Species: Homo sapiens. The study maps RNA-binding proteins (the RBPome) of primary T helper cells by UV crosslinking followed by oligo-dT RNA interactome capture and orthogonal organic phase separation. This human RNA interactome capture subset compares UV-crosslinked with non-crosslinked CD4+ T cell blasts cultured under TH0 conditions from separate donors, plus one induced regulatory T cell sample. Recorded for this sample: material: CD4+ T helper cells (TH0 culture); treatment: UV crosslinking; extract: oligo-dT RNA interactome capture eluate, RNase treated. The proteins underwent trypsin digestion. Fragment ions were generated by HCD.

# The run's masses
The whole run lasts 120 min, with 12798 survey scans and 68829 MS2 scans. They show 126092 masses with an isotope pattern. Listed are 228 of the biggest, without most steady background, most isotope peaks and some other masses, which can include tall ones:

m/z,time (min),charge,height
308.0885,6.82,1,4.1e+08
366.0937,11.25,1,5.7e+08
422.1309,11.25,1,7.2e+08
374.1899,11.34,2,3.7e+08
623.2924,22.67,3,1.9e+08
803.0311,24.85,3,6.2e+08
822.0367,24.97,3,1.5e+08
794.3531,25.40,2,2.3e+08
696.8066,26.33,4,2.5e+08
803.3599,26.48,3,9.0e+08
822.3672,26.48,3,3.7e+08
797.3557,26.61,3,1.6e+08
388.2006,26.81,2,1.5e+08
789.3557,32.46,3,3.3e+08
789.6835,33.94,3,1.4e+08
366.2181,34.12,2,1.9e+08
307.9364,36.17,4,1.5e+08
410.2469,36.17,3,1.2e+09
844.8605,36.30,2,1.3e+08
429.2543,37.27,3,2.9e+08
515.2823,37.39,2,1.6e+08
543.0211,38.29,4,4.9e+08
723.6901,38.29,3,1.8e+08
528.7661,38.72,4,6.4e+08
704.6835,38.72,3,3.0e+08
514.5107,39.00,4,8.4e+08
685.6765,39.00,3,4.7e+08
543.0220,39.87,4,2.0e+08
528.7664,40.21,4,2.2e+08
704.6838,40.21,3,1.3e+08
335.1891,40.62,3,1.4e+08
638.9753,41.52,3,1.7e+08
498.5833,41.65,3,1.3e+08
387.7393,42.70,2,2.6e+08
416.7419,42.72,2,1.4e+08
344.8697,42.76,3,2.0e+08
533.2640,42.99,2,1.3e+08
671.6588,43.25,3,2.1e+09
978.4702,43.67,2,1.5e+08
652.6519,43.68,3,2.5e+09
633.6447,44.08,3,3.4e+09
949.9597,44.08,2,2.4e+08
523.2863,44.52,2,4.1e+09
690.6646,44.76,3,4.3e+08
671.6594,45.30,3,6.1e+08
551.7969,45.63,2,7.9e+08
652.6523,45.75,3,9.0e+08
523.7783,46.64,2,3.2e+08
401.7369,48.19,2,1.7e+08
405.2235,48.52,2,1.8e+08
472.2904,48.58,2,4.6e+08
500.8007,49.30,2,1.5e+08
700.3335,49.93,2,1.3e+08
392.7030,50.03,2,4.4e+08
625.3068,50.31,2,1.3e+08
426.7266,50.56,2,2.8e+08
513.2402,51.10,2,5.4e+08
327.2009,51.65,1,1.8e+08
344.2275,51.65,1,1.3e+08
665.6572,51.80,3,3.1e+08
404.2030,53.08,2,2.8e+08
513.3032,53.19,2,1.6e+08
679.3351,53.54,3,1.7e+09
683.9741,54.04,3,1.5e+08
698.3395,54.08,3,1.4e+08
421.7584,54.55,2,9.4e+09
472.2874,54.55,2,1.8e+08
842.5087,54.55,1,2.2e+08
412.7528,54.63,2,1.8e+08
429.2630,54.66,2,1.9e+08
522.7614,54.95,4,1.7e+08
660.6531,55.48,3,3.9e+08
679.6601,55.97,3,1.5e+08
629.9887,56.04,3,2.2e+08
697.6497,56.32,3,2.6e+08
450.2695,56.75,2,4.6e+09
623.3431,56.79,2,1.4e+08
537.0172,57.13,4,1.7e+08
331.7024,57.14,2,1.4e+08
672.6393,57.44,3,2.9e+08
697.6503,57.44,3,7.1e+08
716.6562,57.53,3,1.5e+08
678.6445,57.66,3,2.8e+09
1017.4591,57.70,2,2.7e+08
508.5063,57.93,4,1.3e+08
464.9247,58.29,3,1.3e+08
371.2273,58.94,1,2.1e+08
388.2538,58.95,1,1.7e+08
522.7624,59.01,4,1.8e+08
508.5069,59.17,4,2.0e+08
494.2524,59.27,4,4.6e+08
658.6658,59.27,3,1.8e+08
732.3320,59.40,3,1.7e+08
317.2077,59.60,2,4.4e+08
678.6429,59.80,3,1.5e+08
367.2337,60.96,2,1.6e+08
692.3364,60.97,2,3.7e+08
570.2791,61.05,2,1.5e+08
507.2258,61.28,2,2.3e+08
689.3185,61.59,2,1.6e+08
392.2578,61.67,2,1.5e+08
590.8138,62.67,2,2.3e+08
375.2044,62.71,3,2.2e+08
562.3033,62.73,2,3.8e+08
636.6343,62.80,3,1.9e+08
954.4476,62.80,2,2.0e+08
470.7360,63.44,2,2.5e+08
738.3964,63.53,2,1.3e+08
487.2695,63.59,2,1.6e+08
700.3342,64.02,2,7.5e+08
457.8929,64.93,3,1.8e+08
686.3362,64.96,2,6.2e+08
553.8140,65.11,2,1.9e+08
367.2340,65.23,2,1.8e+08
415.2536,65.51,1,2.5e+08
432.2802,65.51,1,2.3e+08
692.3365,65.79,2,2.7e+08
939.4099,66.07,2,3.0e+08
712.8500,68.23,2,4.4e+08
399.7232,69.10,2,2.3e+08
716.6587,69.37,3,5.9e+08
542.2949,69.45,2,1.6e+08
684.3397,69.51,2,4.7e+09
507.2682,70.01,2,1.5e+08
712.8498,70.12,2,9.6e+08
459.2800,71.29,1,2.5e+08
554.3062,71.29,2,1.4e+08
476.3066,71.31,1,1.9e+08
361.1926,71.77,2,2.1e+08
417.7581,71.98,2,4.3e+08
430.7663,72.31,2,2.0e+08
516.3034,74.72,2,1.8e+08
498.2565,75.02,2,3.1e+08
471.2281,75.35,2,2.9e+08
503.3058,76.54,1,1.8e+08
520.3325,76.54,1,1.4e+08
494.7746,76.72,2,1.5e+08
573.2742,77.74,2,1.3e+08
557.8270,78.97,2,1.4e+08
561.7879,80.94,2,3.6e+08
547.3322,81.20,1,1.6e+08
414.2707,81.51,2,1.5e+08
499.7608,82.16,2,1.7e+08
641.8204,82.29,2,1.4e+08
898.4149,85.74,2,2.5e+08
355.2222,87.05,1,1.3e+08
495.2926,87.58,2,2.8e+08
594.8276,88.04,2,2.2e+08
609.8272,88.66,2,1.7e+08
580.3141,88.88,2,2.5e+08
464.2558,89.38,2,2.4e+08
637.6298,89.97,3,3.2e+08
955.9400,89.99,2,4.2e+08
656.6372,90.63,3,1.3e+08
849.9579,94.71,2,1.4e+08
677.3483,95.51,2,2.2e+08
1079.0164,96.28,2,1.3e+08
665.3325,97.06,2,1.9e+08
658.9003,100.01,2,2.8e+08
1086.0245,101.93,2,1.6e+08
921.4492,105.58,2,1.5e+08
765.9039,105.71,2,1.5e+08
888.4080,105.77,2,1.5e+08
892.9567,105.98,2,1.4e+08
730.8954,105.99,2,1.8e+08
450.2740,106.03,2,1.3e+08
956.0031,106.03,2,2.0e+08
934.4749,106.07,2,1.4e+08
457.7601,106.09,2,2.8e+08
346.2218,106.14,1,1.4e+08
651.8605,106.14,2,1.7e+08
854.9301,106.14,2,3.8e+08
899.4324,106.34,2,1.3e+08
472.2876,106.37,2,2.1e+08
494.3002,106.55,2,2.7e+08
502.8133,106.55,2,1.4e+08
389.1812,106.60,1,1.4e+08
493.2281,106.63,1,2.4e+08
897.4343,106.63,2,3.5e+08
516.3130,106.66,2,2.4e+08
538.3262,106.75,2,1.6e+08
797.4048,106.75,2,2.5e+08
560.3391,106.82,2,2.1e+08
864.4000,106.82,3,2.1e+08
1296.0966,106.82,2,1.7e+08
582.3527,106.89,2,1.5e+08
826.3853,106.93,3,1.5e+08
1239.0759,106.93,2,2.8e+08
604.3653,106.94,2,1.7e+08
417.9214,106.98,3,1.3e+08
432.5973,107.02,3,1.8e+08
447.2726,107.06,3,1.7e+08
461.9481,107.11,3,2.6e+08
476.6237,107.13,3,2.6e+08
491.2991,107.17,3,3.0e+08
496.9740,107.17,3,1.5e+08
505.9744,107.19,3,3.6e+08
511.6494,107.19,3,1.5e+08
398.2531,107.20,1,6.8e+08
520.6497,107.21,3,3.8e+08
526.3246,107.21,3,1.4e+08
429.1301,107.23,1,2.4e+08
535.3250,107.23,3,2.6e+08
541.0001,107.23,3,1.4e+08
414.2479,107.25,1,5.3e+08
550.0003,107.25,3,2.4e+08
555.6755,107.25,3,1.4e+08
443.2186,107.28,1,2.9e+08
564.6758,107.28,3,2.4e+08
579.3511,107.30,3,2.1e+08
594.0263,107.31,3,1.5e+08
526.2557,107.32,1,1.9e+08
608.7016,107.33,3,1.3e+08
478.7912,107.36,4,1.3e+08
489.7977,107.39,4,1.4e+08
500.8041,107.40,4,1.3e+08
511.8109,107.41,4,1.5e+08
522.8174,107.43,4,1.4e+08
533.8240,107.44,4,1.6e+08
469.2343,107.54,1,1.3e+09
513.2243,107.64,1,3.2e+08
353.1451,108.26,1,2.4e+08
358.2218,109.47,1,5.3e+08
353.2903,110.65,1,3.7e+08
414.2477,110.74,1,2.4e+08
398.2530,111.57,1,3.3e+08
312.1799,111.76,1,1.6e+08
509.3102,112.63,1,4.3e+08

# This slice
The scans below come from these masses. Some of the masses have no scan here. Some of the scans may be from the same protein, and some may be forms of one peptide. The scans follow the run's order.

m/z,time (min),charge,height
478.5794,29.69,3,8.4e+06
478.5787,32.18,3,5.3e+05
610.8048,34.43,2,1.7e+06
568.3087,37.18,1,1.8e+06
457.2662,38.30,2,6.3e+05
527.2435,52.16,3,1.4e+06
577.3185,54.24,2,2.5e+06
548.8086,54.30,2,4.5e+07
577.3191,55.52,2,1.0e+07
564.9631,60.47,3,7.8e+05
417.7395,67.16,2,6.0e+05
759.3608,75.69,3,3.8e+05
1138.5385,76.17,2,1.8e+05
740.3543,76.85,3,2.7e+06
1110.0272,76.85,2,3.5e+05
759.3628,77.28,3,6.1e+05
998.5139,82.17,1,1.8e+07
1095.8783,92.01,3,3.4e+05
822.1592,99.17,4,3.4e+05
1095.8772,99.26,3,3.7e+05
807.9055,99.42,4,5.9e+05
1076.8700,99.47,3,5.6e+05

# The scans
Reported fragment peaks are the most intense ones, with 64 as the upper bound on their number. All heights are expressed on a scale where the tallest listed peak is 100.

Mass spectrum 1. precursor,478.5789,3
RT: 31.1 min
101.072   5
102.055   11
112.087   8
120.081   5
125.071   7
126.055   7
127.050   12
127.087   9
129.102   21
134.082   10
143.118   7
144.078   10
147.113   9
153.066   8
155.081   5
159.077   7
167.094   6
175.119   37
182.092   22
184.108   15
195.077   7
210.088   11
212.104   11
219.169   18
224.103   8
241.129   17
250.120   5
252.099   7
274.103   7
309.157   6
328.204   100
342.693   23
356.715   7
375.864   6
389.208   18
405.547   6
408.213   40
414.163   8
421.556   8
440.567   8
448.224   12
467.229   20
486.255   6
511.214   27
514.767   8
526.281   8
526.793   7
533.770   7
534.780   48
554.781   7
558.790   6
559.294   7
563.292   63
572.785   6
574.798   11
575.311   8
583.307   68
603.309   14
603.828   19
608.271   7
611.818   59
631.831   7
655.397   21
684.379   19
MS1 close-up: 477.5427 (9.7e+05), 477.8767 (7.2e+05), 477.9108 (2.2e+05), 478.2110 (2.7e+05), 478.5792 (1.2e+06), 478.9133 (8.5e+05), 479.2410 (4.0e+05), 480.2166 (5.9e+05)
Possible peptides:
1. NPPPNSD[Carbamidomethyl]PNLRR (30%)
2. [Carbamidomethyl]-NPPPNSDPNLRR (10%)
From: Far upstream element-binding protein 3 (FUBP3, Q96I24), if the peptide is right
Interpreted peaks for the leading candidate:
101.072   5 none
102.055   11 none
112.087   8 imm R-NH3
120.081   5 none
125.071   7 none
126.055   7 none
127.050   12 none
127.087   9 none
129.102   21 none
134.082   10 none
143.118   7 none
144.078   10 none
147.113   9 none
153.066   8 none
155.081   5 none
159.077   7 none
167.094   6 none
175.119   37 y1
182.092   22 none
184.108   15 a2
195.077   7 b2-NH3
210.088   11 none
212.104   11 b2
219.169   18 none
224.103   8 none
241.129   17 none
250.120   5 none
252.099   7 none
274.103   7 none
309.157   6 b3
328.204   100 y5++
342.693   23 none
356.715   7 none
375.864   6 y9+++
389.208   18 none
405.547   6 none
408.213   40 y10+++
414.163   8 none
421.556   8 none
440.567   8 y11+++
448.224   12 none
467.229   20 none
486.255   6 none
511.214   27 none
514.767   8 y8++
526.281   8 none
526.793   7 none
533.770   7 none
534.780   48 none
554.781   7 y9-NH3++
558.790   6 none
559.294   7 none
563.292   63 y9++
572.785   6 none
574.798   11 none
575.311   8 none
583.307   68 none
603.309   14 y10-NH3++
603.828   19 none
608.271   7 none
611.818   59 y10++
631.831   7 none
655.397   21 y5
684.379   19 none

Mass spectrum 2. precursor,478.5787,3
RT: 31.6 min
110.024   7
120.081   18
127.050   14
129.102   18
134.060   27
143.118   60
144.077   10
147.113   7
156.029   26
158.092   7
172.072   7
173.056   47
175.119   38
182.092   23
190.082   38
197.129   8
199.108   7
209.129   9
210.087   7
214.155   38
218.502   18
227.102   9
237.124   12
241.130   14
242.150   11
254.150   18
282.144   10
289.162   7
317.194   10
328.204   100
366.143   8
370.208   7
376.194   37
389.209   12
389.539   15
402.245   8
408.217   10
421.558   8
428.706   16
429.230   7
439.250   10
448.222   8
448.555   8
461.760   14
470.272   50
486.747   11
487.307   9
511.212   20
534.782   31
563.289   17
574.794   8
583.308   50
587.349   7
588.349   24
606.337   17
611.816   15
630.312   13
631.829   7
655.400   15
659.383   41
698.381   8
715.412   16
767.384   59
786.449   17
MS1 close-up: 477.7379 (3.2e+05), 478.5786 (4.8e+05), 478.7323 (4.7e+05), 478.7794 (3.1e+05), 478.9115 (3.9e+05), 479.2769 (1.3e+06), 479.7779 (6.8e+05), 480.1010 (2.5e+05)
Possible peptides:
1. [Carbamidomethyl]-NPPPNSDPNLRR (85%)
From: Far upstream element-binding protein 3 (FUBP3, Q96I24)
Interpreted peaks:
110.024   7 none
120.081   18 none
127.050   14 none
129.102   18 none
134.060   27 none
143.118   60 none
144.077   10 a1
147.113   7 none
156.029   26 none
158.092   7 y1-NH3
172.072   7 b1
173.056   47 none
175.119   38 y1
182.092   23 none
190.082   38 none
197.129   8 none
199.108   7 none
209.129   9 none
210.087   7 none
214.155   38 none
218.502   18 none
227.102   9 none
237.124   12 none
241.130   14 a2
242.150   11 none
254.150   18 none
282.144   10 none
289.162   7 none
317.194   10 none
328.204   100 y5++
366.143   8 none
370.208   7 none
376.194   37 none
389.209   12 y10+++
389.539   15 none
402.245   8 none
408.217   10 none
421.558   8 y11+++
428.706   16 none
429.230   7 y7++
439.250   10 none
448.222   8 none
448.555   8 none
461.760   14 none
470.272   50 none
486.747   11 none
487.307   9 none
511.212   20 int(PPNSD)
534.782   31 y9++
563.289   17 none
574.794   8 y10-NH3++
583.308   50 y10++
587.349   7 none
588.349   24 none
606.337   17 none
611.816   15 none
630.312   13 b11++
631.829   7 y11++
655.400   15 y5
659.383   41 none
698.381   8 none
715.412   16 none
767.384   59 none
786.449   17 none

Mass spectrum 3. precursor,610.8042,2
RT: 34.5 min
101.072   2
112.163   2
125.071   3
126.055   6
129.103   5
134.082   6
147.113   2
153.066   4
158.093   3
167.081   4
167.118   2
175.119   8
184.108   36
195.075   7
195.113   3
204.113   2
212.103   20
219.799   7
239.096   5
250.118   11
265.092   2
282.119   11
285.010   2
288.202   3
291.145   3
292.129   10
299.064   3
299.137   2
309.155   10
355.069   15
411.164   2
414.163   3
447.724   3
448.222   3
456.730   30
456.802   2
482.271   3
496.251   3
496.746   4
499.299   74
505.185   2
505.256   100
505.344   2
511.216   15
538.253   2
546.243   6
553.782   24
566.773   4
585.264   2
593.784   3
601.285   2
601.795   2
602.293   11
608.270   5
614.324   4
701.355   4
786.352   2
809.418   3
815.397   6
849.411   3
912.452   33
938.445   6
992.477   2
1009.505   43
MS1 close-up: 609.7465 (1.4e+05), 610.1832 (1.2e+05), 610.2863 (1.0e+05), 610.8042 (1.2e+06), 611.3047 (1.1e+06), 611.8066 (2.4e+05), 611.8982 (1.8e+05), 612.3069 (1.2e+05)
Possible peptides:
1. NPPPNSDPNLR (99%)
From: Far upstream element-binding protein 3 (FUBP3, Q96I24)
Interpreted peaks:
101.072   2 none
112.163   2 none
125.071   3 none
126.055   6 none
129.103   5 none
134.082   6 none
147.113   2 none
153.066   4 none
158.093   3 y1-NH3
167.081   4 none
167.118   2 int(PP-CO)
175.119   8 y1
184.108   36 a2
195.075   7 b2-NH3
195.113   3 int(PP)
204.113   2 none
212.103   20 b2
219.799   7 none
239.096   5 none
250.118   11 none
265.092   2 none
282.119   11 none
285.010   2 none
288.202   3 y2
291.145   3 b3-H2O
292.129   10 b3-NH3
299.064   3 none
299.137   2 int(PNS)
309.155   10 b3
355.069   15 none
411.164   2 none
414.163   3 int(PNSD)
447.724   3 y8-H2O++
448.222   3 y8-H2O++ M+1
456.730   30 y8++
456.802   2 none
482.271   3 y4-NH3
496.251   3 y9-H2O++
496.746   4 y9-NH3++
499.299   74 y4
505.185   2 none
505.256   100 y9++
505.344   2 none
511.216   15 int(PPNSD)
538.253   2 none
546.243   6 none
553.782   24 y10++
566.773   4 none
585.264   2 none
593.784   3 none
601.285   2 none
601.795   2 precursor-H2O++
602.293   11 precursor-NH3++
608.270   5 int(PPPNSD)
614.324   4 y5
701.355   4 y6
786.352   2 none
809.418   3 none
815.397   6 y7
849.411   3 none
912.452   33 y8
938.445   6 none
992.477   2 y9-NH3
1009.505   43 y9

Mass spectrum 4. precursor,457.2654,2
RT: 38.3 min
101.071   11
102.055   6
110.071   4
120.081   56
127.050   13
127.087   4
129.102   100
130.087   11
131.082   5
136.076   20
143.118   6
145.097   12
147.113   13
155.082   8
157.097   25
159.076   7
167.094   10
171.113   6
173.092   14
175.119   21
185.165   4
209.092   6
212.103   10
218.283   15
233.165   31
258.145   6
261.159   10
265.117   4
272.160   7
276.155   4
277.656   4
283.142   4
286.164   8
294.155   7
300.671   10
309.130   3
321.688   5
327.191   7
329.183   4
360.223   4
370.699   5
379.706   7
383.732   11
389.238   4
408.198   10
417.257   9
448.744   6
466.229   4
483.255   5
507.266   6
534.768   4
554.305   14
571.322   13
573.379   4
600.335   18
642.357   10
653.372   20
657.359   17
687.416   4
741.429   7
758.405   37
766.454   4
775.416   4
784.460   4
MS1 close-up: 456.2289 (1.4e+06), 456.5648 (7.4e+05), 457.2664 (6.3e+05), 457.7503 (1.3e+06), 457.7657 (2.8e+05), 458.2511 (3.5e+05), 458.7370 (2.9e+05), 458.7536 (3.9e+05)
Possible peptides:
1. FLVH[Carbamidomethyl]NVK (65%)
From: Large ribosomal subunit protein eL32 (RPL32, P62910), if the peptide is right
Interpreted peaks:
101.071   11 none
102.055   6 none
110.071   4 imm H
120.081   56 imm F
127.050   13 none
127.087   4 none
129.102   100 y1-H2O
130.087   11 y1-NH3
131.082   5 none
136.076   20 none
143.118   6 none
145.097   12 none
147.113   13 y1
155.082   8 none
157.097   25 none
159.076   7 none
167.094   10 none
171.113   6 none
173.092   14 none
175.119   21 none
185.165   4 none
209.092   6 none
212.103   10 none
218.283   15 none
233.165   31 a2
258.145   6 none
261.159   10 b2
265.117   4 none
272.160   7 none
276.155   4 none
277.656   4 b4++
283.142   4 none
286.164   8 none
294.155   7 none
300.671   10 none
309.130   3 none
321.688   5 none
327.191   7 y5++
329.183   4 none
360.223   4 b3
370.699   5 none
379.706   7 none
383.732   11 y6++
389.238   4 none
408.198   10 int(VH[Carbamidomethyl]N)
417.257   9 none
448.744   6 precursor-NH3++
466.229   4 none
483.255   5 none
507.266   6 int(VH[Carbamidomethyl]NV)
534.768   4 none
554.305   14 b4
571.322   13 none
573.379   4 none
600.335   18 none
642.357   10 none
653.372   20 y5
657.359   17 none
687.416   4 none
741.429   7 none
758.405   37 none
766.454   4 y6
775.416   4 none
784.460   4 none

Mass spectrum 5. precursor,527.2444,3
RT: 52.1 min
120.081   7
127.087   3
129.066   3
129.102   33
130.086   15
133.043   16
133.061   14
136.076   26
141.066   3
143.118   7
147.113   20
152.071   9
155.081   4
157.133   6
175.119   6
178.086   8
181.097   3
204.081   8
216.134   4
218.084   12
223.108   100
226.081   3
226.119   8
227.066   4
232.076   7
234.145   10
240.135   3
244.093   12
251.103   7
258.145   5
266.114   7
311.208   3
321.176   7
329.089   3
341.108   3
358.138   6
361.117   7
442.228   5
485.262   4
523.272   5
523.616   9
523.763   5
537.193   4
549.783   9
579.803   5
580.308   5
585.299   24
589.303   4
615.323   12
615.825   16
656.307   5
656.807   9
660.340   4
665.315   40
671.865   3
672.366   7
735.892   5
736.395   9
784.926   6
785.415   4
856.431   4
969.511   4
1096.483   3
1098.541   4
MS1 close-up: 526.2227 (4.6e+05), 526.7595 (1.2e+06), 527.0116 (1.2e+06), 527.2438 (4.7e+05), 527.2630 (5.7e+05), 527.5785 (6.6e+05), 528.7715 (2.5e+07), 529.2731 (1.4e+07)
Possible peptides:
1. SYC[Carbamidomethyl]AEIAHNVSSKN (80%)
From: Large ribosomal subunit protein eL32 (RPL32, P62910), if the peptide is right
Interpreted peaks:
120.081   7 none
127.087   3 none
129.066   3 none
129.102   33 none
130.086   15 none
133.043   16 imm C(cam)
133.061   14 y1
136.076   26 imm Y
141.066   3 none
143.118   7 none
147.113   20 none
152.071   9 none
155.081   4 none
157.133   6 none
175.119   6 none
178.086   8 none
181.097   3 none
204.081   8 int(C[Carbamidomethyl]A-CO)
216.134   4 int(SK)
218.084   12 none
223.108   100 a2
226.081   3 none
226.119   8 none
227.066   4 none
232.076   7 int(C[Carbamidomethyl]A)
234.145   10 none
240.135   3 none
244.093   12 none
251.103   7 b2
258.145   5 none
266.114   7 none
311.208   3 none
321.176   7 none
329.089   3 none
341.108   3 none
358.138   6 none
361.117   7 int(C[Carbamidomethyl]AE)
442.228   5 none
485.262   4 y9++
523.272   5 none
523.616   9 none
523.763   5 none
537.193   4 none
549.783   9 y10++
579.803   5 none
580.308   5 none
585.299   24 y11++
589.303   4 none
615.323   12 none
615.825   16 none
656.307   5 y12-H2O++
656.807   9 y12-NH3++
660.340   4 none
665.315   40 y12++
671.865   3 none
672.366   7 none
735.892   5 none
736.395   9 none
784.926   6 none
785.415   4 none
856.431   4 y8
969.511   4 y9
1096.483   3 none
1098.541   4 none

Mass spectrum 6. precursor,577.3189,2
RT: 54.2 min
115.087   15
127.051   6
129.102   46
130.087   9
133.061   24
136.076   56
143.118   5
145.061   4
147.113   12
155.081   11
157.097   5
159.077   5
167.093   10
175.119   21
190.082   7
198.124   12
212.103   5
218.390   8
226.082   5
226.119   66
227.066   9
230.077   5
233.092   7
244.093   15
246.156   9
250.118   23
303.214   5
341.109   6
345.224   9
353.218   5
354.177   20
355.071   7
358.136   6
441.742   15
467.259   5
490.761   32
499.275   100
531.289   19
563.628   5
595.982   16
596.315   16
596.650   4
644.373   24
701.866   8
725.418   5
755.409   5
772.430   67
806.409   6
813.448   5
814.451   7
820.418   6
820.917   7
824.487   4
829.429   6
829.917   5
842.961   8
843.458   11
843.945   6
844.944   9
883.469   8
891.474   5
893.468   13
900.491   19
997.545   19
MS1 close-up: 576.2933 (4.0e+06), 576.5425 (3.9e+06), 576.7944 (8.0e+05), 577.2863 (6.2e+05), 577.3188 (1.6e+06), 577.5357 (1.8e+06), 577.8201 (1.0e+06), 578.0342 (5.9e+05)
Possible peptides:
1. GVPQQIE[Carbamidomethyl]VAR (90%)
From: Far upstream element-binding protein 3 (FUBP3, Q96I24)
Interpreted peaks:
115.087   15 none
127.051   6 none
129.102   46 a2
130.087   9 none
133.061   24 none
136.076   56 none
143.118   5 none
145.061   4 none
147.113   12 none
155.081   11 none
157.097   5 b2
159.077   5 none
167.093   10 none
175.119   21 y1
190.082   7 none
198.124   12 int(PQ-CO)
212.103   5 none
218.390   8 none
226.082   5 none
226.119   66 int(PQ)
227.066   9 none
230.077   5 none
233.092   7 none
244.093   15 none
246.156   9 y2
250.118   23 none
303.214   5 none
341.109   6 none
345.224   9 y3
353.218   5 none
354.177   20 int(PQQ)
355.071   7 none
358.136   6 none
441.742   15 y7-H2O++
467.259   5 int(PQQI)
490.761   32 y8-NH3++
499.275   100 y8++
531.289   19 y4
563.628   5 none
595.982   16 none
596.315   16 none
596.650   4 none
644.373   24 y5
701.866   8 none
725.418   5 none
755.409   5 y6-NH3
772.430   67 y6
806.409   6 none
813.448   5 none
814.451   7 none
820.418   6 none
820.917   7 none
824.487   4 none
829.429   6 none
829.917   5 none
842.961   8 none
843.458   11 none
843.945   6 none
844.944   9 none
883.469   8 y7-NH3
891.474   5 none
893.468   13 none
900.491   19 y7
997.545   19 y8

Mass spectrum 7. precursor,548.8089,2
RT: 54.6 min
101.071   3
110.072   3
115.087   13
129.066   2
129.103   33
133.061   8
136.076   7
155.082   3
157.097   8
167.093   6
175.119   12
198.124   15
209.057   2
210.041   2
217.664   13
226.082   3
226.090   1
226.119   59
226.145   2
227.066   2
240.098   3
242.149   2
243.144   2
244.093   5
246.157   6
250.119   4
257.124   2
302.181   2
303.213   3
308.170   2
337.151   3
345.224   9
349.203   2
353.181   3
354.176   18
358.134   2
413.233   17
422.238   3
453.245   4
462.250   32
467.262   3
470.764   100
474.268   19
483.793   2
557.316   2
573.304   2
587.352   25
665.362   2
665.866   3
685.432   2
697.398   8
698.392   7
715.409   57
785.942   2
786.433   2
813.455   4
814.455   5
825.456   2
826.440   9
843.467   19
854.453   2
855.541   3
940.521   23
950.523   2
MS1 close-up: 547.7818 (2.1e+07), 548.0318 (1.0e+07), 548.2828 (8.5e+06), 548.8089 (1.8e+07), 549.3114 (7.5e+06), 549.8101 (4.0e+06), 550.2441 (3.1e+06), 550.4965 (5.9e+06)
Against scan 6, this peptide measures about 57.02 Da lighter. The peaks in common include that scan's b2, y1, y2 and y3. Moved by the same mass: scan 6's y4 to 474.268, y5 to 587.352, y6 to 715.409, y7 to 843.467, y8 to 940.521.
Possible peptides:
1. GVPQQIEVAR (99%)
From: Far upstream element-binding protein 3 (FUBP3, Q96I24)
Interpreted peaks:
101.071   3 imm Q
110.072   3 none
115.087   13 none
129.066   2 none
129.103   33 a2
133.061   8 none
136.076   7 none
155.082   3 none
157.097   8 b2
167.093   6 none
175.119   12 y1
198.124   15 int(PQ-CO)
209.057   2 none
210.041   2 none
217.664   13 none
226.082   3 none
226.090   1 none
226.119   59 int(PQ)
226.145   2 none
227.066   2 none
240.098   3 none
242.149   2 int(QI)
243.144   2 none
244.093   5 none
246.157   6 y2
250.119   4 none
257.124   2 int(QQ)
302.181   2 none
303.213   3 none
308.170   2 none
337.151   3 none
345.224   9 y3
349.203   2 y6-H2O++
353.181   3 none
354.176   18 int(PQQ)
358.134   2 none
413.233   17 y7-H2O++
422.238   3 y7++
453.245   4 int(VPQQ)
462.250   32 y8-NH3++
467.262   3 int(PQQI)
470.764   100 y8++
474.268   19 y4
483.793   2 none
557.316   2 none
573.304   2 none
587.352   25 y5
665.362   2 none
665.866   3 none
685.432   2 none
697.398   8 y6-H2O
698.392   7 none
715.409   57 y6
785.942   2 none
786.433   2 none
813.455   4 none
814.455   5 none
825.456   2 y7-H2O
826.440   9 y7-NH3
843.467   19 y7
854.453   2 none
855.541   3 none
940.521   23 y8
950.523   2 none

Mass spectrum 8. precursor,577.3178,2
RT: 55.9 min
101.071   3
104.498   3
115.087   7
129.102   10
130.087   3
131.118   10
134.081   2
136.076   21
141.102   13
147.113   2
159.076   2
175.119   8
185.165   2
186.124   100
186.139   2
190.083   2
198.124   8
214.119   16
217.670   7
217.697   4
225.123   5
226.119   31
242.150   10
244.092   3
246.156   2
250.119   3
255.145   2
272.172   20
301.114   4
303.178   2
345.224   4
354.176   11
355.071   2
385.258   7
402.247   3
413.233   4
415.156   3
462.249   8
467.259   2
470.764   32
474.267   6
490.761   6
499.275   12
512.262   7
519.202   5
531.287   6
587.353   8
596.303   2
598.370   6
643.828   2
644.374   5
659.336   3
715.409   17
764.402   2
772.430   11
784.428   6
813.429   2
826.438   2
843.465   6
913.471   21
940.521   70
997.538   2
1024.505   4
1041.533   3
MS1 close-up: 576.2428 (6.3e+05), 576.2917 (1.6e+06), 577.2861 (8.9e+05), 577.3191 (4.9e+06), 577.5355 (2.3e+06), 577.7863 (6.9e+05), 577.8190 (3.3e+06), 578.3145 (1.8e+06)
Possible peptides: no peptide assigned

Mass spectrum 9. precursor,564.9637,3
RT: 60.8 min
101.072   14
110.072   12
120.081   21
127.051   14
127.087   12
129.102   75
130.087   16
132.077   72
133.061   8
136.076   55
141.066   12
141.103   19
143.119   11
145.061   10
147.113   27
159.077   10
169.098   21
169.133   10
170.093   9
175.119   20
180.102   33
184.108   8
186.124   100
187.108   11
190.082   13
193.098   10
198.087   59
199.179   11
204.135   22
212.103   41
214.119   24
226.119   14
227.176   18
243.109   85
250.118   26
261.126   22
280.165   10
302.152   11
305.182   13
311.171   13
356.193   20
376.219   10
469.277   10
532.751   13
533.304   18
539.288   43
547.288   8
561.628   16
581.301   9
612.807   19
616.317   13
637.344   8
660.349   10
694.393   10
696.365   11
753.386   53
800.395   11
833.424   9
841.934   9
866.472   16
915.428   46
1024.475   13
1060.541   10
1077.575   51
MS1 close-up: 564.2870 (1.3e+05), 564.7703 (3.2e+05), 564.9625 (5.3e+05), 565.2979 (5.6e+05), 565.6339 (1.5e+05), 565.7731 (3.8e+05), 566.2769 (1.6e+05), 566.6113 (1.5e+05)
Possible peptides:
1. [Carbamidomethyl]-GQILM[Oxidation]PNIGYGSNKK (70%)
From: Large ribosomal subunit protein eL32 (RPL32, P62910), if the peptide is right
Interpreted peaks:
101.072   14 imm Q
110.072   12 none
120.081   21 none
127.051   14 none
127.087   12 none
129.102   75 y1-H2O
130.087   16 y1-NH3
132.077   72 none
133.061   8 none
136.076   55 imm Y
141.066   12 none
141.103   19 none
143.119   11 none
145.061   10 none
147.113   27 y1
159.077   10 none
169.098   21 none
169.133   10 none
170.093   9 none
175.119   20 none
180.102   33 none
184.108   8 none
186.124   100 none
187.108   11 none
190.082   13 none
193.098   10 none
198.087   59 none
199.179   11 none
204.135   22 none
212.103   41 none
214.119   24 none
226.119   14 none
227.176   18 none
243.109   85 b2
250.118   26 none
261.126   22 none
280.165   10 none
302.152   11 none
305.182   13 none
311.171   13 none
356.193   20 b3
376.219   10 none
469.277   10 b4
532.751   13 none
533.304   18 y5
539.288   43 y10++
547.288   8 none
561.628   16 none
581.301   9 none
612.807   19 y11++
616.317   13 b5
637.344   8 none
660.349   10 y12-H2O++
694.393   10 none
696.365   11 y6
753.386   53 y7
800.395   11 none
833.424   9 none
841.934   9 none
866.472   16 y8
915.428   46 none
1024.475   13 none
1060.541   10 y10-NH3
1077.575   51 y10

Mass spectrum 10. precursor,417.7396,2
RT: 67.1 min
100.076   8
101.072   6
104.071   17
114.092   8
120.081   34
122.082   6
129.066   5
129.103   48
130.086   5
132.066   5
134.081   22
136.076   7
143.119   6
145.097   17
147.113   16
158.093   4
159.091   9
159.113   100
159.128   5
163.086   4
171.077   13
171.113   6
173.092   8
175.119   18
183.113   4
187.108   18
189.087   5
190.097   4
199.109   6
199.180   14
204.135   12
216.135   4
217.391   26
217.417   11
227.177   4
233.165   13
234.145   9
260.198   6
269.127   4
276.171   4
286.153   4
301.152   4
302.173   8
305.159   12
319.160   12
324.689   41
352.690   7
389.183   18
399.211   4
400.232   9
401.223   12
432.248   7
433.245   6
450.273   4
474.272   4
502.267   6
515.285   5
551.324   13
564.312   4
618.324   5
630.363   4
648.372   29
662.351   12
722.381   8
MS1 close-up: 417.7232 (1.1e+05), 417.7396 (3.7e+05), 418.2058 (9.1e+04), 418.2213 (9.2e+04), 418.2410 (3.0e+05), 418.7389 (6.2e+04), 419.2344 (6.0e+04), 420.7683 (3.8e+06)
Possible peptides:
1. SVPTW[Trp->Kynurenin]LK (90%)
From: Small ribosomal subunit protein uS15 (RPS13, P62277)
Interpreted peaks:
100.076   8 none
101.072   6 none
104.071   17 none
114.092   8 none
120.081   34 none
122.082   6 none
129.066   5 none
129.103   48 y1-H2O
130.086   5 y1-NH3
132.066   5 none
134.081   22 none
136.076   7 none
143.119   6 none
145.097   17 none
147.113   16 y1
158.093   4 none
159.091   9 imm W
159.113   100 a2
159.128   5 none
163.086   4 none
171.077   13 none
171.113   6 none
173.092   8 none
175.119   18 none
183.113   4 none
187.108   18 b2
189.087   5 none
190.097   4 none
199.109   6 none
199.180   14 none
204.135   12 none
216.135   4 none
217.391   26 none
217.417   11 none
227.177   4 none
233.165   13 none
234.145   9 none
260.198   6 y2
269.127   4 none
276.171   4 none
286.153   4 none
301.152   4 none
302.173   8 none
305.159   12 none
319.160   12 none
324.689   41 y5++
352.690   7 none
389.183   18 int(PTW[Trp->Kynurenin])
399.211   4 none
400.232   9 none
401.223   12 none
432.248   7 none
433.245   6 y3-NH3
450.273   4 y3
474.272   4 none
502.267   6 int(PTW[Trp->Kynurenin]L)
515.285   5 none
551.324   13 y4
564.312   4 none
618.324   5 none
630.363   4 y5-H2O
648.372   29 y5
662.351   12 none
722.381   8 none

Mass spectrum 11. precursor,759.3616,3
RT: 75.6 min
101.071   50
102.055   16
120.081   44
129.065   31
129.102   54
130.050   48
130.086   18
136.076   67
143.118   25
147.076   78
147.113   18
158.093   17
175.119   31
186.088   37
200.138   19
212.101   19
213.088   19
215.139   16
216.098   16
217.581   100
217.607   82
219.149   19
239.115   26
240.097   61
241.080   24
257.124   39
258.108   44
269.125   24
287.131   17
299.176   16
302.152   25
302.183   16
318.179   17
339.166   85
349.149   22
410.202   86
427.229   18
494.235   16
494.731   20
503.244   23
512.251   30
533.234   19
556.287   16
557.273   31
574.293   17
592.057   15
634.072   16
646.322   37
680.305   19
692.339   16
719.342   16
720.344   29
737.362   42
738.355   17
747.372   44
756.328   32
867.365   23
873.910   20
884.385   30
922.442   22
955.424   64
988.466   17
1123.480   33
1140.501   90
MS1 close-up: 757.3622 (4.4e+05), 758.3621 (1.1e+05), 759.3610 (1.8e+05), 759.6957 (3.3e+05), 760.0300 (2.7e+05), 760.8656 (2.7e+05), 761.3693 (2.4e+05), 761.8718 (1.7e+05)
Possible peptides:
1. QQVAFYGQTLGQAQAH[Carbamidomethyl]SQEQ (70%)
From: Far upstream element-binding protein 3 (FUBP3, Q96I24), if the peptide is right
Interpreted peaks:
101.071   50 a1
102.055   16 imm E
120.081   44 imm F
129.065   31 y1-H2O
129.102   54 none
130.050   48 y1-NH3
130.086   18 none
136.076   67 imm Y
143.118   25 none
147.076   78 y1
147.113   18 none
158.093   17 int(GQ-CO)
175.119   31 none
186.088   37 int(GQ)
200.138   19 none
212.101   19 none
213.088   19 none
215.139   16 int(TL)
216.098   16 int(SQ)
217.581   100 none
217.607   82 none
219.149   19 none
239.115   26 b2-H2O
240.097   61 b2-NH3
241.080   24 none
257.124   39 b2
258.108   44 y2-H2O
269.125   24 none
287.131   17 none
299.176   16 none
302.152   25 none
302.183   16 none
318.179   17 int(VAF)
339.166   85 b3-NH3
349.149   22 int(YGQ)
410.202   86 b4-NH3
427.229   18 b4
494.235   16 none
494.731   20 none
503.244   23 none
512.251   30 none
533.234   19 y9-H2O++
556.287   16 b5-H2O
557.273   31 b5-NH3
574.293   17 b5
592.057   15 none
634.072   16 none
646.322   37 none
680.305   19 none
692.339   16 none
719.342   16 none
720.344   29 none
737.362   42 b6
738.355   17 none
747.372   44 none
756.328   32 y6
867.365   23 y7-NH3
873.910   20 none
884.385   30 y7
922.442   22 b8
955.424   64 y8
988.466   17 none
1123.480   33 y10-NH3
1140.501   90 y10

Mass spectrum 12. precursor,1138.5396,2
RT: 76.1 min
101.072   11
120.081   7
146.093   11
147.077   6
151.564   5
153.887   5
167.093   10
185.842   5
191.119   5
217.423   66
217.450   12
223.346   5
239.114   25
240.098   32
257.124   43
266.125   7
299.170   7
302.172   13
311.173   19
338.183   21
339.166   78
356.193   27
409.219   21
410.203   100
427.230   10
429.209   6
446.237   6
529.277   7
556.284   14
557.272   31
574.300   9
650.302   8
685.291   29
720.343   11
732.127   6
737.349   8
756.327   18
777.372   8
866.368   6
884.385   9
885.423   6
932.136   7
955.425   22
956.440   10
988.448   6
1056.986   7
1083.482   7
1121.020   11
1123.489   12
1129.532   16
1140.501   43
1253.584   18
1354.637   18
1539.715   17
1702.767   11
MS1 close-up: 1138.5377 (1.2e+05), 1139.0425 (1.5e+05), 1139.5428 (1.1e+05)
Possible peptides:
1. QQVAFYGQTLGQAQAH[Carbamidomethyl]SQEQ (55%)
2. QQVAFYGQTLGQAQAHSQE[Carbamidomethyl]Q (20%)
From: Far upstream element-binding protein 3 (FUBP3, Q96I24), if the peptide is right
Interpreted peaks for the leading candidate:
101.072   11 a1
120.081   7 imm F
146.093   11 none
147.077   6 y1
151.564   5 none
153.887   5 none
167.093   10 none
185.842   5 none
191.119   5 none
217.423   66 none
217.450   12 none
223.346   5 none
239.114   25 b2-H2O
240.098   32 b2-NH3
257.124   43 b2
266.125   7 int(AH[Carbamidomethyl])
299.170   7 int(QVA)
302.172   13 none
311.173   19 none
338.183   21 b3-H2O
339.166   78 b3-NH3
356.193   27 b3
409.219   21 b4-H2O
410.203   100 b4-NH3
427.230   10 b4
429.209   6 none
446.237   6 int(QVAF)
529.277   7 none
556.284   14 b5-H2O
557.272   31 b5-NH3
574.300   9 b5
650.302   8 none
685.291   29 y5
720.343   11 b6-NH3
732.127   6 none
737.349   8 none
756.327   18 y6
777.372   8 none
866.368   6 y7-H2O
884.385   9 y7
885.423   6 none
932.136   7 none
955.425   22 y8
956.440   10 none
988.448   6 none
1056.986   7 b19-NH3++
1083.482   7 y9
1121.020   11 none
1123.489   12 none
1129.532   16 precursor-H2O++
1140.501   43 y10
1253.584   18 y11
1354.637   18 y12
1539.715   17 y14
1702.767   11 y15

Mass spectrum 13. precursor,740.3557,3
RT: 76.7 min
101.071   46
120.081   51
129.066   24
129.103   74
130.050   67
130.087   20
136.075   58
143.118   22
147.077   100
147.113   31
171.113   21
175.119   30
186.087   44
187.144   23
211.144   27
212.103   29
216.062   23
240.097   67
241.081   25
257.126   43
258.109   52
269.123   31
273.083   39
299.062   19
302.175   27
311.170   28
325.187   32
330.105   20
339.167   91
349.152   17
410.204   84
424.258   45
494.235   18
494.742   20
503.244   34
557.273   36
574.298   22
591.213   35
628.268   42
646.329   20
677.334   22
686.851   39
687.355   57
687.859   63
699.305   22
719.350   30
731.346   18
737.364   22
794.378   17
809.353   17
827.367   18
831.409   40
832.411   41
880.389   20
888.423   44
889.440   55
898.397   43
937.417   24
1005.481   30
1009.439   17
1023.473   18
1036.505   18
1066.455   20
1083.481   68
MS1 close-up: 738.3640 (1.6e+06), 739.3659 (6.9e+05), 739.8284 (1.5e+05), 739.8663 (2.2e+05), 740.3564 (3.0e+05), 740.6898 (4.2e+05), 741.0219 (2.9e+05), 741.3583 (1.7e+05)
Possible peptides:
1. QQVAFYGQTLGQAQAHSQEQ (99%)
From: Far upstream element-binding protein 3 (FUBP3, Q96I24)
Interpreted peaks:
101.071   46 a1
120.081   51 imm F
129.066   24 y1-H2O
129.103   74 none
130.050   67 y1-NH3
130.087   20 none
136.075   58 imm Y
143.118   22 int(VA-CO)
147.077   100 y1
147.113   31 none
171.113   21 int(VA)
175.119   30 none
186.087   44 int(GQ)
187.144   23 none
211.144   27 none
212.103   29 none
216.062   23 none
240.097   67 b2-NH3
241.081   25 none
257.126   43 b2
258.109   52 y2-H2O
269.123   31 none
273.083   39 none
299.062   19 none
302.175   27 none
311.170   28 none
325.187   32 none
330.105   20 none
339.167   91 b3-NH3
349.152   17 int(YGQ)
410.204   84 b4-NH3
424.258   45 none
494.235   18 none
494.742   20 none
503.244   34 none
557.273   36 b5-NH3
574.298   22 b5
591.213   35 none
628.268   42 y5
646.329   20 none
677.334   22 none
686.851   39 none
687.355   57 none
687.859   63 none
699.305   22 y6
719.350   30 b6-H2O
731.346   18 none
737.364   22 b6
794.378   17 b7
809.353   17 y7-H2O
827.367   18 y7
831.409   40 none
832.411   41 none
880.389   20 y8-H2O
888.423   44 none
889.440   55 none
898.397   43 y8
937.417   24 none
1005.481   30 b9-H2O
1009.439   17 y9-NH3
1023.473   18 b9
1036.505   18 none
1066.455   20 y10-NH3
1083.481   68 y10

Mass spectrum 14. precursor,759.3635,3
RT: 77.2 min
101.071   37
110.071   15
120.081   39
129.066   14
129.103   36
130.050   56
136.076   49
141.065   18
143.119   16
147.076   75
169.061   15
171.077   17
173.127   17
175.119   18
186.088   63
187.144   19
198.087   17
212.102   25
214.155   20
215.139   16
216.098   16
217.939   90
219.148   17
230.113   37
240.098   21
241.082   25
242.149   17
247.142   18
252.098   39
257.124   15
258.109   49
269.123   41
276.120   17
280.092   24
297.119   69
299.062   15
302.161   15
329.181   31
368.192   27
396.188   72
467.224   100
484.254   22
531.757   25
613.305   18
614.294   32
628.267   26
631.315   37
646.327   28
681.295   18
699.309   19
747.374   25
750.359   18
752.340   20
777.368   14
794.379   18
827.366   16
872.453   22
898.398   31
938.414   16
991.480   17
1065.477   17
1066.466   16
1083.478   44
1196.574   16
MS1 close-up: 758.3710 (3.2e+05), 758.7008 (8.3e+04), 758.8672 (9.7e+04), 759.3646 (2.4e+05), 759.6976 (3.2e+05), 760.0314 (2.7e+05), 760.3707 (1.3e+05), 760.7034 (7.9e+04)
Possible peptides:
1. [Carbamidomethyl]-QQVAFYGQTLGQAQAHSQEQ (25%)
From: Far upstream element-binding protein 3 (FUBP3, Q96I24), if the peptide is right
Interpreted peaks:
101.071   37 imm Q
110.071   15 imm H
120.081   39 imm F
129.066   14 y1-H2O
129.103   36 none
130.050   56 y1-NH3
136.076   49 imm Y
141.065   18 none
143.119   16 none
147.076   75 y1
169.061   15 none
171.077   17 none
173.127   17 none
175.119   18 none
186.088   63 b1
187.144   19 int(TL-CO)
198.087   17 int(SQ-H2O)
212.102   25 int(QT-H2O)
214.155   20 none
215.139   16 int(TL)
216.098   16 int(SQ)
217.939   90 none
219.148   17 none
230.113   37 int(QT)
240.098   21 none
241.082   25 none
242.149   17 none
247.142   18 none
252.098   39 none
257.124   15 int(GQA)
258.109   49 y2-H2O
269.123   41 none
276.120   17 y2
280.092   24 none
297.119   69 b2-NH3
299.062   15 none
302.161   15 none
329.181   31 none
368.192   27 none
396.188   72 b3-NH3
467.224   100 b4-NH3
484.254   22 b4
531.757   25 none
613.305   18 b5-H2O
614.294   32 b5-NH3
628.267   26 y5
631.315   37 b5
646.327   28 none
681.295   18 y6-H2O
699.309   19 y6
747.374   25 none
750.359   18 none
752.340   20 none
777.368   14 b6-NH3
794.379   18 b6
827.366   16 y7
872.453   22 none
898.398   31 y8
938.414   16 none
991.480   17 none
1065.477   17 y10-H2O
1066.466   16 y10-NH3
1083.478   44 y10
1196.574   16 y11

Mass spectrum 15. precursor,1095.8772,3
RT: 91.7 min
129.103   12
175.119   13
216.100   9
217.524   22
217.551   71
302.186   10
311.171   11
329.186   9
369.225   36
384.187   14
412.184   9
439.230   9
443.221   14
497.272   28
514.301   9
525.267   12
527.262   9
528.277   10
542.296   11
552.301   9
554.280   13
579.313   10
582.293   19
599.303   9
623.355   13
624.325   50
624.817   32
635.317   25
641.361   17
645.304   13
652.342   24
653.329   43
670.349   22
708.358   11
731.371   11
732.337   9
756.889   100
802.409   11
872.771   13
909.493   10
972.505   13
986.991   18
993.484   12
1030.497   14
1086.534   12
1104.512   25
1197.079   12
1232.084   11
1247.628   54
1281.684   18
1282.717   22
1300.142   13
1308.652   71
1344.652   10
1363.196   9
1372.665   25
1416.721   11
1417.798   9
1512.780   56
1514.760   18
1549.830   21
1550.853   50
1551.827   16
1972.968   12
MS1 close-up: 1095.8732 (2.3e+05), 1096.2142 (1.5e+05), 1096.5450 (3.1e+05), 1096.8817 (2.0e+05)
Possible peptides:
1. VGGTNLGAPGAFGQSPFSQPPAPPH[Carbamidomethyl]QNTFPPR (40%)
From: Far upstream element-binding protein 3 (FUBP3, Q96I24), if the peptide is right
Interpreted peaks:
129.103   12 a2
175.119   13 y1
216.100   9 int(TN)
217.524   22 none
217.551   71 none
302.186   10 none
311.171   11 none
329.186   9 none
369.225   36 y3
384.187   14 none
412.184   9 b5-NH3
439.230   9 none
443.221   14 none
497.272   28 none
514.301   9 a6
525.267   12 b6-NH3
527.262   9 y8++
528.277   10 none
542.296   11 b6
552.301   9 none
554.280   13 none
579.313   10 none
582.293   19 b7-NH3
599.303   9 b7
623.355   13 none
624.325   50 y10++
624.817   32 none
635.317   25 none
641.361   17 none
645.304   13 none
652.342   24 b8-H2O
653.329   43 b8-NH3
670.349   22 b8
708.358   11 y12++
731.371   11 y6
732.337   9 int(PPH[Carbamidomethyl]QNT)
756.889   100 y13++
802.409   11 none
872.771   13 none
909.493   10 none
972.505   13 none
986.991   18 none
993.484   12 none
1030.497   14 none
1086.534   12 none
1104.512   25 none
1197.079   12 none
1232.084   11 none
1247.628   54 y10
1281.684   18 none
1282.717   22 none
1300.142   13 y24-NH3++
1308.652   71 y24++
1344.652   10 none
1363.196   9 none
1372.665   25 y26++
1416.721   11 none
1417.798   9 none
1512.780   56 y13
1514.760   18 none
1549.830   21 none
1550.853   50 none
1551.827   16 none
1972.968   12 none

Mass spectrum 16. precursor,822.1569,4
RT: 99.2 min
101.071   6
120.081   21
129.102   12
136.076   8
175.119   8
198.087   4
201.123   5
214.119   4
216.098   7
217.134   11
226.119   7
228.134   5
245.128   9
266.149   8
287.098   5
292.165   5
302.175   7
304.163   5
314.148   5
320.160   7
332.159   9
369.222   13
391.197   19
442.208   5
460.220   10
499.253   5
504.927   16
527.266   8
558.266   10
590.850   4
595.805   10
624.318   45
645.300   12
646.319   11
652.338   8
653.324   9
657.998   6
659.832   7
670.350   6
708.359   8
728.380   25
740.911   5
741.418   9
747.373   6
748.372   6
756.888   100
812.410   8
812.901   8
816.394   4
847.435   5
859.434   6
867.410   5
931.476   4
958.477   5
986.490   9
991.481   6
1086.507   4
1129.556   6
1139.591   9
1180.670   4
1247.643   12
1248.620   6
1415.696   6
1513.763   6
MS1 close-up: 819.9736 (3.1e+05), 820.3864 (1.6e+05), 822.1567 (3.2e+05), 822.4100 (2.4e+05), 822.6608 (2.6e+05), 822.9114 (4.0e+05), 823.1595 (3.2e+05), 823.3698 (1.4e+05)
Possible peptides:
1. VGGTNLGAPGAFGQSPFSQPPAPPH[Carbamidomethyl]QNTFPPR (40%)
From: Far upstream element-binding protein 3 (FUBP3, Q96I24), if the peptide is right
Interpreted peaks:
101.071   6 imm Q
120.081   21 imm F
129.102   12 a2
136.076   8 none
175.119   8 y1
198.087   4 int(TN-H2O)
201.123   5 none
214.119   4 b3
216.098   7 int(TN)
217.134   11 int(PF-CO)
226.119   7 int(QP)
228.134   5 int(NL)
245.128   9 int(PF)
266.149   8 int(PPA)
287.098   5 none
292.165   5 none
302.175   7 none
304.163   5 none
314.148   5 int(SPF-H2O)
320.160   7 none
332.159   9 int(SPF)
369.222   13 y3
391.197   19 none
442.208   5 none
460.220   10 int(QSPF)
499.253   5 none
504.927   16 y13+++
527.266   8 y8++
558.266   10 int(PGAFGQ)
590.850   4 none
595.805   10 none
624.318   45 y10++
645.300   12 none
646.319   11 none
652.338   8 b8-H2O
653.324   9 b8-NH3
657.998   6 y17+++
659.832   7 y11++
670.350   6 b8
708.359   8 y12++
728.380   25 none
740.911   5 none
741.418   9 none
747.373   6 none
748.372   6 y13-NH3++
756.888   100 y13++
812.410   8 y14-NH3++
812.901   8 none
816.394   4 none
847.435   5 none
859.434   6 y7
867.410   5 none
931.476   4 none
958.477   5 none
986.490   9 y17++
991.481   6 none
1086.507   4 none
1129.556   6 none
1139.591   9 none
1180.670   4 none
1247.643   12 y10
1248.620   6 none
1415.696   6 y12
1513.763   6 none

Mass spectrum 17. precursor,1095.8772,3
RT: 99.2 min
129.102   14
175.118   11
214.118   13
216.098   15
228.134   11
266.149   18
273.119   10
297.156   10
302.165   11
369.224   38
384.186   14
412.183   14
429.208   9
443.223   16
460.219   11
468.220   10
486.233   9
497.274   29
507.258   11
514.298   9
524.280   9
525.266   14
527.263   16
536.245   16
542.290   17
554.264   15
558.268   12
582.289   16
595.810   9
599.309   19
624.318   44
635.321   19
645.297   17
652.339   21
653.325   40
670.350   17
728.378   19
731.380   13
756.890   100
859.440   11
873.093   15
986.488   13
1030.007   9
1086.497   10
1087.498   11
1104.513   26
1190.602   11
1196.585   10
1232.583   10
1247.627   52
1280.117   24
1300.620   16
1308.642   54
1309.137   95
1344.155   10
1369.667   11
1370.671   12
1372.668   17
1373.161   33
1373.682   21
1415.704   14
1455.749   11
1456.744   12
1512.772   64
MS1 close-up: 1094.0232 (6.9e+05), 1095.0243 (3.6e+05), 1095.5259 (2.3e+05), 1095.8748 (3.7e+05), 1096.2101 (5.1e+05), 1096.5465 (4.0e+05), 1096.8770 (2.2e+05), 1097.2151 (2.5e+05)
Possible peptides:
1. VGGTNLGAPGAFGQSPFSQPPAPPH[Carbamidomethyl]QNTFPPR (40%)
From: Far upstream element-binding protein 3 (FUBP3, Q96I24), if the peptide is right
Interpreted peaks:
129.102   14 a2
175.118   11 y1
214.118   13 b3
216.098   15 int(TN)
228.134   11 int(NL)
266.149   18 int(PPA)
273.119   10 int(GTN)
297.156   10 b4-H2O
302.165   11 none
369.224   38 y3
384.186   14 none
412.183   14 b5-NH3
429.208   9 b5
443.223   16 none
460.219   11 int(QSPF)
468.220   10 none
486.233   9 none
497.274   29 none
507.258   11 none
514.298   9 a6
524.280   9 b6-H2O
525.266   14 b6-NH3
527.263   16 y8++
536.245   16 none
542.290   17 b6
554.264   15 none
558.268   12 int(PGAFGQ)
582.289   16 b7-NH3
595.810   9 none
599.309   19 b7
624.318   44 y10++
635.321   19 none
645.297   17 none
652.339   21 b8-H2O
653.325   40 b8-NH3
670.350   17 b8
728.378   19 none
731.380   13 y6
756.890   100 y13++
859.440   11 y7
873.093   15 none
986.488   13 y17++
1030.007   9 y18++
1086.497   10 none
1087.498   11 none
1104.513   26 none
1190.602   11 none
1196.585   10 none
1232.583   10 none
1247.627   52 y10
1280.117   24 none
1300.620   16 none
1308.642   54 y24++
1309.137   95 y24++ M+1
1344.155   10 y25++
1369.667   11 none
1370.671   12 none
1372.668   17 y26++
1373.161   33 y26++ M+1
1373.682   21 none
1415.704   14 y12
1455.749   11 none
1456.744   12 none
1512.772   64 y13

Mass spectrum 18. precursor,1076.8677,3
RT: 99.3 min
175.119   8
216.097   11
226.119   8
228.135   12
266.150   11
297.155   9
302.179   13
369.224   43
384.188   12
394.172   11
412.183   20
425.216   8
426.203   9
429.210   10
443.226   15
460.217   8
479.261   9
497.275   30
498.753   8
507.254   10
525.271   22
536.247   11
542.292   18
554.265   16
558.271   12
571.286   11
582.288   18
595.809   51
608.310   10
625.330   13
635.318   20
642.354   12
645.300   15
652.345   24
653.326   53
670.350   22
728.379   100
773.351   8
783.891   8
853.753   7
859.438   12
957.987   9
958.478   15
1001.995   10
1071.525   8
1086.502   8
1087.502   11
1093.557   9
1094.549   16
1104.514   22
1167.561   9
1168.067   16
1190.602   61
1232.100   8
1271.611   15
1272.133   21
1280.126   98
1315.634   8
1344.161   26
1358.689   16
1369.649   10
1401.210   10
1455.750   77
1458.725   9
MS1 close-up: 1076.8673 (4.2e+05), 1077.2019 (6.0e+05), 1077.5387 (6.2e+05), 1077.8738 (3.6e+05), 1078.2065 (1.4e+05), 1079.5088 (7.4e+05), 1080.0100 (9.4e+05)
Possible peptides:
1. VGGTNLGAPGAFGQSPFSQPPAPPHQNTFPPR (90%)
From: Far upstream element-binding protein 3 (FUBP3, Q96I24)
Interpreted peaks:
175.119   8 y1
216.097   11 int(TN)
226.119   8 int(QP)
228.135   12 int(NL)
266.150   11 int(PPA)
297.155   9 b4-H2O
302.179   13 none
369.224   43 y3
384.188   12 none
394.172   11 none
412.183   20 b5-NH3
425.216   8 none
426.203   9 none
429.210   10 b5
443.226   15 int(TFPP)
460.217   8 int(QSPF)
479.261   9 none
497.275   30 none
498.753   8 y8++
507.254   10 none
525.271   22 b6-NH3
536.247   11 none
542.292   18 b6
554.265   16 none
558.271   12 none
571.286   11 none
582.288   18 b7-NH3
595.809   51 y10++
608.310   10 none
625.330   13 none
635.318   20 none
642.354   12 a8
645.300   15 none
652.345   24 b8-H2O
653.326   53 b8-NH3
670.350   22 b8
728.379   100 y13++
773.351   8 none
783.891   8 y14-NH3++
853.753   7 none
859.438   12 y7
957.987   9 y17++
958.478   15 none
1001.995   10 none
1071.525   8 none
1086.502   8 none
1087.502   11 none
1093.557   9 y9
1094.549   16 none
1104.514   22 none
1167.561   9 y21++
1168.067   16 y21++ M+1
1190.602   61 y10
1232.100   8 none
1271.611   15 y24-NH3++
1272.133   21 none
1280.126   98 y24++
1315.634   8 y25++
1344.161   26 y26++
1358.689   16 y12
1369.649   10 none
1401.210   10 none
1455.750   77 y13
1458.725   9 none

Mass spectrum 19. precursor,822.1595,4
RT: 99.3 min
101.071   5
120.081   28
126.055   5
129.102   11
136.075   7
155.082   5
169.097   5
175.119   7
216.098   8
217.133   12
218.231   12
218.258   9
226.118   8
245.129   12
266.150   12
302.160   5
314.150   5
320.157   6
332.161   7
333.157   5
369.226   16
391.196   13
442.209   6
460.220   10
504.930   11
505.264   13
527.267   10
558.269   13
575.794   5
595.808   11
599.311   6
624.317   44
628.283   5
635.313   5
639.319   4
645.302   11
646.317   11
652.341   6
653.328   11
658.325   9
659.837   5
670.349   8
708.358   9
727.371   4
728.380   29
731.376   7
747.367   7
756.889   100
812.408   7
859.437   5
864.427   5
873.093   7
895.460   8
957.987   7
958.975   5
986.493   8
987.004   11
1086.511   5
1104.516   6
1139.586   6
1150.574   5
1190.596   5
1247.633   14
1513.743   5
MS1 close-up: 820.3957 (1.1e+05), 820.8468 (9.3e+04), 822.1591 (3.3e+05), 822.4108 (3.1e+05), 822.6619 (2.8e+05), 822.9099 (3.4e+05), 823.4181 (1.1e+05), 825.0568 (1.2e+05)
Possible peptides:
1. VGGTNLGAPGAFGQSPFSQPPAPPH[Carbamidomethyl]QNTFPPR (40%)
From: Far upstream element-binding protein 3 (FUBP3, Q96I24), if the peptide is right
Interpreted peaks:
101.071   5 imm Q
120.081   28 imm F
126.055   5 none
129.102   11 a2
136.075   7 none
155.082   5 int(PG)
169.097   5 int(AP)
175.119   7 y1
216.098   8 int(TN)
217.133   12 int(PF-CO)
218.231   12 none
218.258   9 none
226.118   8 int(QP)
245.129   12 int(PF)
266.150   12 int(PPA)
302.160   5 none
314.150   5 int(SPF-H2O)
320.157   6 none
332.161   7 int(SPF)
333.157   5 int(FGQ)
369.226   16 y3
391.196   13 none
442.209   6 none
460.220   10 int(QSPF)
504.930   11 y13+++
505.264   13 y13+++ M+1
527.267   10 y8++
558.269   13 int(PGAFGQ)
575.794   5 y9++
595.808   11 none
599.311   6 b7
624.317   44 y10++
628.283   5 none
635.313   5 none
639.319   4 none
645.302   11 none
646.317   11 none
652.341   6 b8-H2O
653.328   11 b8-NH3
658.325   9 none
659.837   5 y11++
670.349   8 b8
708.358   9 y12++
727.371   4 none
728.380   29 none
731.376   7 y6
747.367   7 none
756.889   100 y13++
812.408   7 y14-NH3++
859.437   5 y7
864.427   5 y15++
873.093   7 none
895.460   8 b11
957.987   7 none
958.975   5 none
986.493   8 y17++
987.004   11 none
1086.511   5 none
1104.516   6 none
1139.586   6 none
1150.574   5 y9
1190.596   5 none
1247.633   14 y10
1513.743   5 none

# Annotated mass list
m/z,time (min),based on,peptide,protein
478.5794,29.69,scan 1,NPPPNSD[Carbamidomethyl]PNLRR (only a guess),"FUBP3, if the peptide is right"
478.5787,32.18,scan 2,[Carbamidomethyl]-NPPPNSDPNLRR,FUBP3
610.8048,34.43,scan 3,NPPPNSDPNLR,FUBP3
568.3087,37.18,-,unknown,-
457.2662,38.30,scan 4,FLVH[Carbamidomethyl]NVK (uncertain),"RPL32, if the peptide is right"
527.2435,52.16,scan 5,SYC[Carbamidomethyl]AEIAHNVSSKN (uncertain),"RPL32, if the peptide is right"
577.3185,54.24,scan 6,GVPQQIE[Carbamidomethyl]VAR,FUBP3
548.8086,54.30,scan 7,GVPQQIEVAR,FUBP3
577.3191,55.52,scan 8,unknown,-
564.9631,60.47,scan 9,[Carbamidomethyl]-GQILM[Oxidation]PNIGYGSNKK (uncertain),"RPL32, if the peptide is right"
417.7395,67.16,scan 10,SVPTW[Trp->Kynurenin]LK,RPS13
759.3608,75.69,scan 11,QQVAFYGQTLGQAQAH[Carbamidomethyl]SQEQ (uncertain),"FUBP3, if the peptide is right"
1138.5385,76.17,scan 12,QQVAFYGQTLGQAQAH[Carbamidomethyl]SQEQ (uncertain),"FUBP3, if the peptide is right"
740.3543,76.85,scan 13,QQVAFYGQTLGQAQAHSQEQ,FUBP3
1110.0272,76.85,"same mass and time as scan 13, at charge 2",QQVAFYGQTLGQAQAHSQEQ,FUBP3
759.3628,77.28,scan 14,[Carbamidomethyl]-QQVAFYGQTLGQAQAHSQEQ (only a guess),"FUBP3, if the peptide is right"
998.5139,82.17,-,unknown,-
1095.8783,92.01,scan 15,VGGTNLGAPGAFGQSPFSQPPAPPH[Carbamidomethyl]QNTFPPR (only a guess),"FUBP3, if the peptide is right"
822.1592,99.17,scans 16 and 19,VGGTNLGAPGAFGQSPFSQPPAPPH[Carbamidomethyl]QNTFPPR (only a guess),"FUBP3, if the peptide is right"
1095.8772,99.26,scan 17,VGGTNLGAPGAFGQSPFSQPPAPPH[Carbamidomethyl]QNTFPPR (only a guess),"FUBP3, if the peptide is right"
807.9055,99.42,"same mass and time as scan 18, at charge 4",VGGTNLGAPGAFGQSPFSQPPAPPHQNTFPPR,FUBP3
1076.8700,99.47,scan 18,VGGTNLGAPGAFGQSPFSQPPAPPHQNTFPPR,FUBP3

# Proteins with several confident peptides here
- Scans 2, 3, 6, 7, 13 and 18: 5 peptides of Far upstream element-binding protein 3 (FUBP3, Q96I24). These scans cover residues 393-404, 409-418, 425-456 and 553-572 of its 572 residues. Scans 1, 11, 12, 14, 15, 16, 17 and 19 may belong here too.